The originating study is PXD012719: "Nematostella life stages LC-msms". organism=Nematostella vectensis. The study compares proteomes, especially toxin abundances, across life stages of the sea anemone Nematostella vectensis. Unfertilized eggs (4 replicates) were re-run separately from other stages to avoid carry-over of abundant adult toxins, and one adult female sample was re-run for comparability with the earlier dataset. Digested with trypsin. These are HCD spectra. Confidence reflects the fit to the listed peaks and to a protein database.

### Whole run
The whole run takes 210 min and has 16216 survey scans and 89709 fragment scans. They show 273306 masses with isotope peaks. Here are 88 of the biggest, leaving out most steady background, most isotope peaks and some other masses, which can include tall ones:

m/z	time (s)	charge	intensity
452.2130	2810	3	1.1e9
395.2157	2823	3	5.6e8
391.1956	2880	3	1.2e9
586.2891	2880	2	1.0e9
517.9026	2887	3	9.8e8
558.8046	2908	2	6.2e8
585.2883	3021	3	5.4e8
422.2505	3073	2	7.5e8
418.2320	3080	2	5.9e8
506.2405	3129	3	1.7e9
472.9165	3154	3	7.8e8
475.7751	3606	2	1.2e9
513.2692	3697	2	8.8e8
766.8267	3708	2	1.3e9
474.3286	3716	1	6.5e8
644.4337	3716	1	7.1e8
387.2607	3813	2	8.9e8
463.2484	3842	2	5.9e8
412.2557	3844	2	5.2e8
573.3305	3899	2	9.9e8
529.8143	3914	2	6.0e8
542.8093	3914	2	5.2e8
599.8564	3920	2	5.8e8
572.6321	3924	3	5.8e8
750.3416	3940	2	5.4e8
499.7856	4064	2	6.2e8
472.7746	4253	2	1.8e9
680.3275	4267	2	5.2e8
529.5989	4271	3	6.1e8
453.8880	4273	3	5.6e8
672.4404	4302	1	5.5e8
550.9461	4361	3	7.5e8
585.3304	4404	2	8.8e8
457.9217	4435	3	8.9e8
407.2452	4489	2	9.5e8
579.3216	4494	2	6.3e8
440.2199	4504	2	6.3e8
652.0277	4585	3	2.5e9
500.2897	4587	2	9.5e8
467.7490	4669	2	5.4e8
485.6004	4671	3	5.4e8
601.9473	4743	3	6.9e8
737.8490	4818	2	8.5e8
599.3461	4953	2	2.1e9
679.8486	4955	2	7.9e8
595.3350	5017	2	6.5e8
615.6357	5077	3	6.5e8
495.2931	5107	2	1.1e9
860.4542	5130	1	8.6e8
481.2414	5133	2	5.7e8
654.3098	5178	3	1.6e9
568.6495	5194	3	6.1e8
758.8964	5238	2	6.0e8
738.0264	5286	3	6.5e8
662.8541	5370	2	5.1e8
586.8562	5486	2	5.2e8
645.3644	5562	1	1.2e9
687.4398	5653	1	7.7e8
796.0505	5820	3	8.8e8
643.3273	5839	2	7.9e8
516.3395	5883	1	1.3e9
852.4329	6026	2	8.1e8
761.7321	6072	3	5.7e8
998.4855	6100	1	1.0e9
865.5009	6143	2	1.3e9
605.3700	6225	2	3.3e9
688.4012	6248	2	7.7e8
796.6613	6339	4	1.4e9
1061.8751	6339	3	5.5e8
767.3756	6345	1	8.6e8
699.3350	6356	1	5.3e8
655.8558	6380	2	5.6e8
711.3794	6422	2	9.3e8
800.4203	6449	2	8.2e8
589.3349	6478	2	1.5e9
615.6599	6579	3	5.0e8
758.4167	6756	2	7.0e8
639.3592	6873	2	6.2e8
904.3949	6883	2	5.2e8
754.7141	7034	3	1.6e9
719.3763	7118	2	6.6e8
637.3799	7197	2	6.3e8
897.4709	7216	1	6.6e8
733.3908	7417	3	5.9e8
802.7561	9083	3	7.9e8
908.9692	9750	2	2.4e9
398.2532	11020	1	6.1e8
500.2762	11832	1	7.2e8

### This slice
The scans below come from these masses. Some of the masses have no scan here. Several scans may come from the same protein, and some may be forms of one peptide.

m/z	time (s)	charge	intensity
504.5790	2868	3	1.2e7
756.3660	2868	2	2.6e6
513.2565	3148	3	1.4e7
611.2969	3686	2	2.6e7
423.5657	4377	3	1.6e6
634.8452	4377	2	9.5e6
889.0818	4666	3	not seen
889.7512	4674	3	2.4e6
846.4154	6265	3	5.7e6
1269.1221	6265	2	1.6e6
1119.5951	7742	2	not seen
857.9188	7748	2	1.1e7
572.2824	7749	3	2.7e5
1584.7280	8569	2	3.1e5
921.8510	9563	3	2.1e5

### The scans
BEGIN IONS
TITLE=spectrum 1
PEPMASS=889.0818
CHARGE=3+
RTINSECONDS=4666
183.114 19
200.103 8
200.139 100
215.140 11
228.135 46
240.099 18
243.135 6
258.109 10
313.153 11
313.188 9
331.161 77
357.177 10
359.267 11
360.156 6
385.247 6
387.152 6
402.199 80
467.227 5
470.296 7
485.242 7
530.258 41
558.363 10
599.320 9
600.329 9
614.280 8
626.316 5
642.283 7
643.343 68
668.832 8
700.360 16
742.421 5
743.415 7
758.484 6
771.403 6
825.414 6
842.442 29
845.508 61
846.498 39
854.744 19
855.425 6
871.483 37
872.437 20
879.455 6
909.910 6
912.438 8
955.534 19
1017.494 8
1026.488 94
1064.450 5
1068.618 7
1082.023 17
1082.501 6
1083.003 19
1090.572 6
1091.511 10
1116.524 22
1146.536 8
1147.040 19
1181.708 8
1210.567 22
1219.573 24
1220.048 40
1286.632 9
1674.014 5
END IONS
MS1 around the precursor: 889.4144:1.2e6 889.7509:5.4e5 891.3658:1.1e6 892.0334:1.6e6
Peaks accounted for:
599.320,y(5)
700.360,y(6) +T
872.437,y(8) +AT
1026.488,y(19)++
1219.573,y(22)++ +EQE
228.135,b(2) +NI
357.177,b(3) +E
485.242,b(4) +Q
614.280,b(5) +E
855.425,y(8)-NH3
1017.494,y(19)-H2O++
1082.501,y(20)-NH3++
1146.536,y(21)-NH3++
1210.567,y(22)-H2O++
467.227,b(4)-H2O
200.139,a(2)
387.152,int EQE
1147.040,y(21)-NH3++ iso1
Call: NIEQEPM(+15.99)SEGSYN(+0.98)ALIATTHDLSK - 0.80

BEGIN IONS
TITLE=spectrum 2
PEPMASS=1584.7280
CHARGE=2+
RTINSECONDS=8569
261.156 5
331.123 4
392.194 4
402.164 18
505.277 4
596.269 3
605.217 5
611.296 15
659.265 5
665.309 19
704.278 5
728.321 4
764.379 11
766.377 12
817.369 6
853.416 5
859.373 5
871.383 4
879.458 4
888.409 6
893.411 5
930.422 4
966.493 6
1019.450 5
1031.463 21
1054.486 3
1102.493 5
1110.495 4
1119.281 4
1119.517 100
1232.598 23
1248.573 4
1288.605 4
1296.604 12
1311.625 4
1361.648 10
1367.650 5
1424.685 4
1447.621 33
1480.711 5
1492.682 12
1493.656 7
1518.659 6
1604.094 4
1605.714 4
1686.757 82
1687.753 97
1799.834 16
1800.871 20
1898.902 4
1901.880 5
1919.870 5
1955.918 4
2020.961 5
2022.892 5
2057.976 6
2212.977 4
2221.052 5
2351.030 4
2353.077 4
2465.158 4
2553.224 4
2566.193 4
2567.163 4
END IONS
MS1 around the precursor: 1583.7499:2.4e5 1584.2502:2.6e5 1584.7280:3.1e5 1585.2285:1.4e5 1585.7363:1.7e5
Peaks accounted for:
261.156,y(2) +NK
392.194,y(3) +M
505.277,y(4) +L
665.309,y(5) +C(+57.02)
764.379,y(6) +V
893.411,y(7) +E
1119.517,y(9) +PE
1232.598,y(10) +I
1361.648,y(11) +E
1492.682,y(12) +M
1919.870,y(16)
2020.961,y(17) +T
2351.030,y(20) +AMQ
605.217,b(5)
704.278,b(6) +V
817.369,b(7) +L
888.409,b(8) +A
1019.450,b(9) +M
1248.573,b(11) +QT
1102.493,y(9)-NH3
1901.880,y(16)-H2O
871.383,b(8)-NH3
Call: AC(+57.02)MNQVLAMQTGQELMEIPEEVC(+57.02)LMNK isolated at M+1 - 0.98

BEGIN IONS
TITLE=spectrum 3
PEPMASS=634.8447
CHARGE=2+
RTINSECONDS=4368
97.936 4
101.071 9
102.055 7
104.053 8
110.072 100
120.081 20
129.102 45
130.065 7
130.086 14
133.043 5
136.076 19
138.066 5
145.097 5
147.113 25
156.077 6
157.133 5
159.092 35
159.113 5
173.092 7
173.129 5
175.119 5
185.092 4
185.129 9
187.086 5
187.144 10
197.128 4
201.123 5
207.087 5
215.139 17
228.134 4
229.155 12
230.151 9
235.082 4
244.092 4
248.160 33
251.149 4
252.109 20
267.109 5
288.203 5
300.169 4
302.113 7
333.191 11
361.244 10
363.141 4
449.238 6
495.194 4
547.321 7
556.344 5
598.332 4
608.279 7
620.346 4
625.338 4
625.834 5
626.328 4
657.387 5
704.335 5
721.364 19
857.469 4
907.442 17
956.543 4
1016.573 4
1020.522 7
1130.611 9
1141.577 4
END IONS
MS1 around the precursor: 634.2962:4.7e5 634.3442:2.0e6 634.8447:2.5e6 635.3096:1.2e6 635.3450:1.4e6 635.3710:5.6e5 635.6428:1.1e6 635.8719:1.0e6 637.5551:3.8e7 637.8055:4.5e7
Peaks accounted for:
147.113,y(1) +K
248.160,y(2) +T
361.244,y(3) +I
547.321,y(4) +W
1016.573,y(8)
1130.611,y(9) +N
252.109,b(2) +HN
495.194,b(4) +EN
608.279,b(5) +L
721.364,b(6) +L
907.442,b(7) +W
1020.522,b(8) +I
129.102,y(1)-H2O
130.086,y(1)-NH3
230.151,y(2)-H2O
235.082,b(2)-NH3
363.141,b(3)-H2O
704.335,b(6)-NH3
625.338,parent-H2O++
625.834,parent-NH3++
187.144,int IT-CO
197.128,int IT-H2O
215.139,int IT
228.134,int NL
244.092,int NE
300.169,int LW
102.055,immonium E
110.072,immonium H
159.092,immonium W
Call: HNENLLWITK isolated at M+1 - 0.99

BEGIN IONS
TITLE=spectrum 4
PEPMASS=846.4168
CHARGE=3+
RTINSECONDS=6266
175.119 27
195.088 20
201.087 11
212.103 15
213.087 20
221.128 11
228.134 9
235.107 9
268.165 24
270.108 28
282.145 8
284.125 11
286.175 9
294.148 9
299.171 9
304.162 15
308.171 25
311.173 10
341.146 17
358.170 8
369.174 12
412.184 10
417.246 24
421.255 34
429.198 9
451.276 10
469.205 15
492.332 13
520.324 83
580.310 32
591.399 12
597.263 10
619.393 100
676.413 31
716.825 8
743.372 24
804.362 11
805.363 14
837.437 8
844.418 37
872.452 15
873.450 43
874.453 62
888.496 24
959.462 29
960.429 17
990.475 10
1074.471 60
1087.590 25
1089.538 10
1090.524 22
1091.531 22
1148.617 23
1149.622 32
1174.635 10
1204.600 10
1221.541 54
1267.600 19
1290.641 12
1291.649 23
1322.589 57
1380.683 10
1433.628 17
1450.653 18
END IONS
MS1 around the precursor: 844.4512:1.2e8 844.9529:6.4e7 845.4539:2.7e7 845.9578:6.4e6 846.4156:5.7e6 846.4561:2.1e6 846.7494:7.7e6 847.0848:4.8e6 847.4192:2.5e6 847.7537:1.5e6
Peaks accounted for:
175.119,y(1) +R
304.162,y(2) +E
417.246,y(3) +L
580.310,y(4) +Y
743.372,y(5) +Y
844.418,y(6) +T
1074.471,y(8) +DD
1221.541,y(9) +F
1322.589,y(10) +T
1450.653,y(11) +Q
195.088,b(2) +HG
308.171,b(3) +I
421.255,b(4) +L
520.324,b(5) +V
619.393,b(6) +V
676.413,b(7) +G
888.496,b(9) +PD
1087.590,b(11) +AQ
282.145,y(4)-NH3++
1433.628,y(11)-NH3
716.825,y(11)-H2O++
492.332,a(5)
591.399,a(6)
213.087,int PD
270.108,int GPD
284.125,int PDA
341.146,int GPDA
358.170,int QQT
369.174,int VGPD
412.184,int PDAQ
Call: HGILVVGPDAQQTFDDTYYLER - 0.99

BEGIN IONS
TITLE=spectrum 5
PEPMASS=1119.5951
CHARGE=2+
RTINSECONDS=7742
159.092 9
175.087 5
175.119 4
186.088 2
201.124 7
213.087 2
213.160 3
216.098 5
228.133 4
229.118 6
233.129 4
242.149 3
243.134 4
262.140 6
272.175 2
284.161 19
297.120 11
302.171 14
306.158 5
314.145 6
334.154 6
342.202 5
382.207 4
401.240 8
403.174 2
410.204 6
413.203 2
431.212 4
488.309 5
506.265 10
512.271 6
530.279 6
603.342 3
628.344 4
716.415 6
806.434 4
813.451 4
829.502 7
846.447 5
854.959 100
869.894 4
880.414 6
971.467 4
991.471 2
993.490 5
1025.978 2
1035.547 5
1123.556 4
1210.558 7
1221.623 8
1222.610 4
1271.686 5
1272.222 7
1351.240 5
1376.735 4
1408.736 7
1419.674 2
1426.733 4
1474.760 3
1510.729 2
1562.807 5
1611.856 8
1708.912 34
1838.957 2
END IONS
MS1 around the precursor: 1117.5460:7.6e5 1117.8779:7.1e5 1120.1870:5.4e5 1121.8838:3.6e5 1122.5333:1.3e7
Peaks accounted for:
262.140,y(2) +DK
488.309,y(4) +LI
716.415,y(6) +LD
829.502,y(7) +I
1611.856,y(14)
806.434,y(14)++
1708.912,y(15) +P
854.959,y(15)++
302.171,b(3) +TSL
401.240,b(4) +V
530.279,b(5) +E
846.447,y(15)-NH3++
284.161,b(3)-H2O
512.271,b(5)-H2O
201.124,int SL
213.160,int LV
216.098,int SQ
229.118,int VE
242.149,int QI
342.202,int LVE
410.204,int PPSQ
Call: TSLVEPPSQDNQIILDLIDK - 0.90

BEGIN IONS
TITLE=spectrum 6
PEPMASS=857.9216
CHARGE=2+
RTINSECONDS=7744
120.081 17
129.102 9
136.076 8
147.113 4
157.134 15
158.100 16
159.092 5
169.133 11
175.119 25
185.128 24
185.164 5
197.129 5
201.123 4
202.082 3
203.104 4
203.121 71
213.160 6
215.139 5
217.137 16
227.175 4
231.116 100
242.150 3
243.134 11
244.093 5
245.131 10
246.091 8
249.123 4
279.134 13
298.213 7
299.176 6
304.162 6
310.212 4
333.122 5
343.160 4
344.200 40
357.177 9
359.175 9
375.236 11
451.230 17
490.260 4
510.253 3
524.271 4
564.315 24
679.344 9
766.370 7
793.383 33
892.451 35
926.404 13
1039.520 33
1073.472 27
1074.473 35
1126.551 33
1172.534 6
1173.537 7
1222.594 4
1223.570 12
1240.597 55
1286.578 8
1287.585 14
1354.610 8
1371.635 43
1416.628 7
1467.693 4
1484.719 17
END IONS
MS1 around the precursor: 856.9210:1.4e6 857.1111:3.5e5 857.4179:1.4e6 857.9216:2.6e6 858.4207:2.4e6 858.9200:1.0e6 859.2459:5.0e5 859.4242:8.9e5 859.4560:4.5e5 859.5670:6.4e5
Peaks accounted for:
175.119,y(1) +R
375.236,y(3) +SL
490.260,y(4) +D
766.370,y(6) +FE
926.404,y(7) +C(+57.02)
1073.472,y(8) +F
1172.534,y(9) +V
1286.578,y(10) +N
185.128,b(2) +AL
298.213,b(3) +L
1223.570,b(10)
524.271,b(5)-NH3
157.134,a(2)
120.081,immonium F
1074.473,y(8) iso1
1173.537,y(9) iso1
1287.585,y(10) iso1
Call: ALLENVFC(+57.02)FEDSLR isolated at M+2 - 0.90; else ALLEN(+0.98)VFC(+57.02)FEDSLR isolated at M+1 - 0.10
Deamidation and a 13C precursor both add about 1 Da.

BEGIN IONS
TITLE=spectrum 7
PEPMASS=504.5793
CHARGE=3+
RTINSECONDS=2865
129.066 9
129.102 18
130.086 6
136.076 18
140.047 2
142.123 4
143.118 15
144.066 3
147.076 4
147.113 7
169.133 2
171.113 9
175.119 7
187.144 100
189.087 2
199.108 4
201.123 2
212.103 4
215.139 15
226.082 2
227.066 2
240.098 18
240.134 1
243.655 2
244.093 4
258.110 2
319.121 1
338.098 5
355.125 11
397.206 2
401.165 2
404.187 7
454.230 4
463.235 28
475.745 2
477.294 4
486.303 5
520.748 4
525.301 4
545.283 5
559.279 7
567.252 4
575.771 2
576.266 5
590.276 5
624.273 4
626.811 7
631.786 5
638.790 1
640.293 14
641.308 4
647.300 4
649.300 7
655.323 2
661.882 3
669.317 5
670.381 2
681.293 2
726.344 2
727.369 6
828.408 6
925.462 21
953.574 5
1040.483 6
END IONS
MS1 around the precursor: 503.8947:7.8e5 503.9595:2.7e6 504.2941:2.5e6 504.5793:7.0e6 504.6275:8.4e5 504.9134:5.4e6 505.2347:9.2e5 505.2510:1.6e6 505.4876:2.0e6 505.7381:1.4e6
Peaks accounted for:
147.113,y(1) +K
397.206,y(3) +SY
199.108,y(3)++
525.301,y(4) +K
727.369,y(6) +SD
828.408,y(7) +T
925.462,y(8) +P
463.235,y(8)++
1040.483,y(9) +D
520.748,y(9)++
649.300,y(11)++ +EQ
215.139,b(2) +TI
129.102,y(1)-H2O
130.086,y(1)-NH3
147.076,y(2)-NH3++
575.771,y(10)-H2O++
576.266,y(10)-NH3++
640.293,y(11)-H2O++
454.230,b(4)-H2O
187.144,a(2)
189.087,int TS
240.098,int EQ-H2O
244.093,int QD
258.110,int EQ
401.165,int DPTS
136.076,immonium Y
Call: TIEQDPTSDKSYK - 0.99

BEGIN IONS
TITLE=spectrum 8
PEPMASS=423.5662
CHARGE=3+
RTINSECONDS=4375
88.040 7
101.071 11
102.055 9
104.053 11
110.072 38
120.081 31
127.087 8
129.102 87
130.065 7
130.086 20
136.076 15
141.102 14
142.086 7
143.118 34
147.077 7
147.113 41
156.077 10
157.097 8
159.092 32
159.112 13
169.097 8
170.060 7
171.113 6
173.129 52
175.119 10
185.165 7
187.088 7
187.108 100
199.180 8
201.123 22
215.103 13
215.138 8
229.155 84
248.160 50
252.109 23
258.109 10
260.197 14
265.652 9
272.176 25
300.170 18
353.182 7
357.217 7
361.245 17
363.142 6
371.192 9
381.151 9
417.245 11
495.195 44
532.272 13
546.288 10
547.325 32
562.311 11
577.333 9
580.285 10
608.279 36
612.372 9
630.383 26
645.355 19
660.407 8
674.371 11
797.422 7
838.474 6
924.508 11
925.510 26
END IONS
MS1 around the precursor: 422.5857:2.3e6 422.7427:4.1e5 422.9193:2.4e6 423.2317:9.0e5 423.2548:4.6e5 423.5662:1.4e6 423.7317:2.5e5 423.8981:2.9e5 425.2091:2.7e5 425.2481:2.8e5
Peaks accounted for:
147.113,y(1) +K
248.160,y(2) +T
361.245,y(3) +I
547.325,y(4) +W
660.407,y(5) +L
252.109,b(2) +HN
381.151,b(3) +E
495.195,b(4) +N
608.279,b(5) +L
129.102,y(1)-H2O
130.086,y(1)-NH3
265.652,y(4)-NH3++
363.142,b(3)-H2O
580.285,a(5)
102.055,immonium E
110.072,immonium H
159.092,immonium W
Call: HNENLLWITK isolated at M+1 - 0.99

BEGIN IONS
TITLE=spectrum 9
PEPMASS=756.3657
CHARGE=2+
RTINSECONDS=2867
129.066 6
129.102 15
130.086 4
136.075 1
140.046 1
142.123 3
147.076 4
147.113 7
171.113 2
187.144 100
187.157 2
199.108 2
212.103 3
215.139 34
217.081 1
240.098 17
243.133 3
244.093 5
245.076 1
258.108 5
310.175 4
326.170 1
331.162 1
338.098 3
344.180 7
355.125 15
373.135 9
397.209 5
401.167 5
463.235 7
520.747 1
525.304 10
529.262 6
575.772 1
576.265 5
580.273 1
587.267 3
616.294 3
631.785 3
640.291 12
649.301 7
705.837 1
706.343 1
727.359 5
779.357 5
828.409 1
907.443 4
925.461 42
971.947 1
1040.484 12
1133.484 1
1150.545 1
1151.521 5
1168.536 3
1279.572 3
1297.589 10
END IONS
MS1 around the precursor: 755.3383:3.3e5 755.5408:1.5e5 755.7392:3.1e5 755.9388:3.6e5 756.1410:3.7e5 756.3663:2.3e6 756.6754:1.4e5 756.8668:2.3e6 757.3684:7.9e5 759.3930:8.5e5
Same neutral mass as scan 7, in a different charge state and at about the same time. The peaks in common include that scan's y(4), y(6), y(7), y(8), y(8)++, y(9), y(9)++ and y(11)++.
Peaks accounted for:
147.113,y(1) +K
310.175,y(2) +Y
397.209,y(3) +S
525.304,y(4) +K
727.359,y(6) +SD
828.409,y(7) +T
925.461,y(8) +P
463.235,y(8)++
1040.484,y(9) +D
520.747,y(9)++
1168.536,y(10) +Q
1297.589,y(11) +E
649.301,y(11)++
705.837,y(12)++ +I
215.139,b(2) +TI
344.180,b(3) +E
587.267,b(5) +QD
129.102,y(1)-H2O
130.086,y(1)-NH3
907.443,y(8)-H2O
1150.545,y(10)-H2O
1151.521,y(10)-NH3
575.772,y(10)-H2O++
576.265,y(10)-NH3++
1279.572,y(11)-H2O
640.291,y(11)-H2O++
326.170,b(3)-H2O
187.144,a(2)
171.113,int PT-CO
199.108,int PT
240.098,int EQ-H2O
243.133,int IE
244.093,int QD
258.108,int EQ
331.162,int SDK
355.125,int EQD-H2O
373.135,int EQD
401.167,int DPTS
529.262,int PTSDK
616.294,int PTSDKS
136.075,immonium Y
706.343,y(12)++ iso1
Call: TIEQDPTSDKSYK - 0.99

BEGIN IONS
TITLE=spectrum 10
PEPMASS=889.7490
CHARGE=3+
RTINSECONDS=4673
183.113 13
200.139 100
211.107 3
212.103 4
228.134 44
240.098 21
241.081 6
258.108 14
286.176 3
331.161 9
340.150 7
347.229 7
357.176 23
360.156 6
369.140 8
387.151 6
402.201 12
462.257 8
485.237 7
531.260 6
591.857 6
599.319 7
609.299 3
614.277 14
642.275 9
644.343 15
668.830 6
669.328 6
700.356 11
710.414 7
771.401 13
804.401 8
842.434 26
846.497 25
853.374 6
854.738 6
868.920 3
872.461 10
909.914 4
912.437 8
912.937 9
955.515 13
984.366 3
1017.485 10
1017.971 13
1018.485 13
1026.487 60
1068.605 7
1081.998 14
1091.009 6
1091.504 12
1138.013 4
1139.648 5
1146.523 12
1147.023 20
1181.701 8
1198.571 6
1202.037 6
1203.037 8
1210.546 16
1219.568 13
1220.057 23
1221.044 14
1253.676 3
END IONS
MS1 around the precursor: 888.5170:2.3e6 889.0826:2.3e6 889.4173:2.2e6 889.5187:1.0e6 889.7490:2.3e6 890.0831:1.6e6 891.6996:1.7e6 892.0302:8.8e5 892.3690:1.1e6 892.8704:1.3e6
Peaks accounted for:
347.229,y(3) +LSK
462.257,y(4) +D
599.319,y(5) +H
700.356,y(6) +T
872.461,y(8) +AT
1026.487,y(19)++
1091.009,y(20)++ +E
1219.568,y(22)++ +EQ
228.134,b(2) +NI
357.176,b(3) +E
485.237,b(4) +Q
614.277,b(5) +E
1017.485,y(19)-H2O++
1017.971,y(19)-NH3++
1081.998,y(20)-H2O++
1146.523,y(21)-NH3++
1210.546,y(22)-H2O++
211.107,b(2)-NH3
340.150,b(3)-NH3
200.139,a(2)
240.098,int EQ-H2O
258.108,int EQ
286.176,int IAT
369.140,int EQE-H2O
387.151,int EQE
1091.504,y(20)++ iso1
1147.023,y(21)-NH3++ iso1
Call: NIEQEPM(+15.99)SEGSYN(+0.98)ALIATTHDLSK isolated at M+2 - 0.90

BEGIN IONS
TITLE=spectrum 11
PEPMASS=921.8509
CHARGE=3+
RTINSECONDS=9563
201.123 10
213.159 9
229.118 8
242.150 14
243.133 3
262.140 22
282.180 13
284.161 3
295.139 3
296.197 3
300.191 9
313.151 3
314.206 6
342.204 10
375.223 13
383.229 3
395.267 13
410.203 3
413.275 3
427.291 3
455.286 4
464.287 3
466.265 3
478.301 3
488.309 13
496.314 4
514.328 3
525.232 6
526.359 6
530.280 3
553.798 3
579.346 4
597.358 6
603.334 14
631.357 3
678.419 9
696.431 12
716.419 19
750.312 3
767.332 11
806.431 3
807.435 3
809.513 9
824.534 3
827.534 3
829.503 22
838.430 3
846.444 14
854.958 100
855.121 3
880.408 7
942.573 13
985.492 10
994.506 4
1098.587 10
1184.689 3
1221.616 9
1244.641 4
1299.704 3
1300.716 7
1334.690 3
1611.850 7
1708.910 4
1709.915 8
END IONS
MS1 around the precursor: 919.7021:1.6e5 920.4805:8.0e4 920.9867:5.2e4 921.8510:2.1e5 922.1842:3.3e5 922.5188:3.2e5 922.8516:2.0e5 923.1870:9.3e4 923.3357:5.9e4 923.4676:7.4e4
Compared with scan 5, the neutral mass is about 525.36 Da heavier. Recurring here: scan 5's y(2), y(4), y(6), y(7), y(14), y(14)++, y(15) and y(15)++.
Peaks accounted for:
262.140,y(2) +DK
375.223,y(3) +I
488.309,y(4) +L
603.334,y(5) +D
716.419,y(6) +L
829.503,y(7) +I
1184.689,y(10) +NQI
1299.704,y(11) +D
1611.850,y(14) +PSQ
806.431,y(14)++
1708.910,y(15) +P
854.958,y(15)++
213.159,b(2) +VI
300.191,b(3) +S
413.275,b(4) +I
526.359,b(5) +L
846.444,y(15)-NH3++
282.180,b(3)-H2O
395.267,b(4)-H2O
696.431,b(7)-H2O
809.513,b(8)-H2O
201.123,int IS
229.118,int VE
242.150,int QI
295.139,int PSQ-H2O
296.197,int ISI-H2O
313.151,int PSQ
314.206,int ISI
342.204,int LVE
410.203,int PPSQ
427.291,int ISIL
455.286,int IILD
525.232,int PPSQD
Call: VISILTSLVEPPSQDNQIILDLIDK - 0.99

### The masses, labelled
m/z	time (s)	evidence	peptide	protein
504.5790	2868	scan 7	TIEQDPTSDKSYK	Uncharacterized protein (A7S5V7)
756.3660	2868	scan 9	TIEQDPTSDKSYK	Uncharacterized protein (A7S5V7)
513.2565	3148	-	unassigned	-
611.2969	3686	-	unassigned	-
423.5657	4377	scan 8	HNENLLWITK isolated at M+1	Uncharacterized protein (A7S5V7)
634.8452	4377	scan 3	HNENLLWITK isolated at M+1	Uncharacterized protein (A7S5V7)
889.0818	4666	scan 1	NIEQEPM(+15.99)SEGSYN(+0.98)ALIATTHDLSK (uncertain)	Uncharacterized protein (A7S5V7), if the peptide is right
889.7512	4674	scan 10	NIEQEPM(+15.99)SEGSYN(+0.98)ALIATTHDLSK isolated at M+2	Uncharacterized protein (A7S5V7)
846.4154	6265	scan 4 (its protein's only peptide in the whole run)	HGILVVGPDAQQTFDDTYYLER	Class II aldolase/adducin N-terminal domain-containing protein (A7RYC2) (rests on one peptide)
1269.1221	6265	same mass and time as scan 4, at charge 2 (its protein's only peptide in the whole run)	HGILVVGPDAQQTFDDTYYLER	Class II aldolase/adducin N-terminal domain-containing protein (A7RYC2) (rests on one peptide)
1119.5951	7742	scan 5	TSLVEPPSQDNQIILDLIDK	Uncharacterized protein (A7S5V7)
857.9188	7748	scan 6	ALLENVFC(+57.02)FEDSLR isolated at M+2	Uncharacterized protein (A7S5V7)
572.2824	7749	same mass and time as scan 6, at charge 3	ALLENVFC(+57.02)FEDSLR isolated at M+2	Uncharacterized protein (A7S5V7)
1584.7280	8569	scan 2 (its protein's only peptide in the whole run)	AC(+57.02)MNQVLAMQTGQELMEIPEEVC(+57.02)LMNK isolated at M+1	Class II aldolase/adducin N-terminal domain-containing protein (A7RYC2) (rests on one peptide)
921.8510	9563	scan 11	VISILTSLVEPPSQDNQIILDLIDK	Uncharacterized protein (A7S5V7)

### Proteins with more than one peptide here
- Scans 2 and 4: 2 peptides of Class II aldolase/adducin N-terminal domain-containing protein (NEMVEDRAFT_v1g97774, A7RYC2). These scans cover residues 167-215 of its 244 residues.
- Scans 3, 5, 6, 7, 8, 9, 10 and 11: 6 peptides of Uncharacterized protein (NEMVEDRAFT_v1g243073, A7S5V7). These scans cover residues 4-16, 201-224, 294-303, 554-567 and 780-804 of its 1003 residues. Scan 1 may belong here too.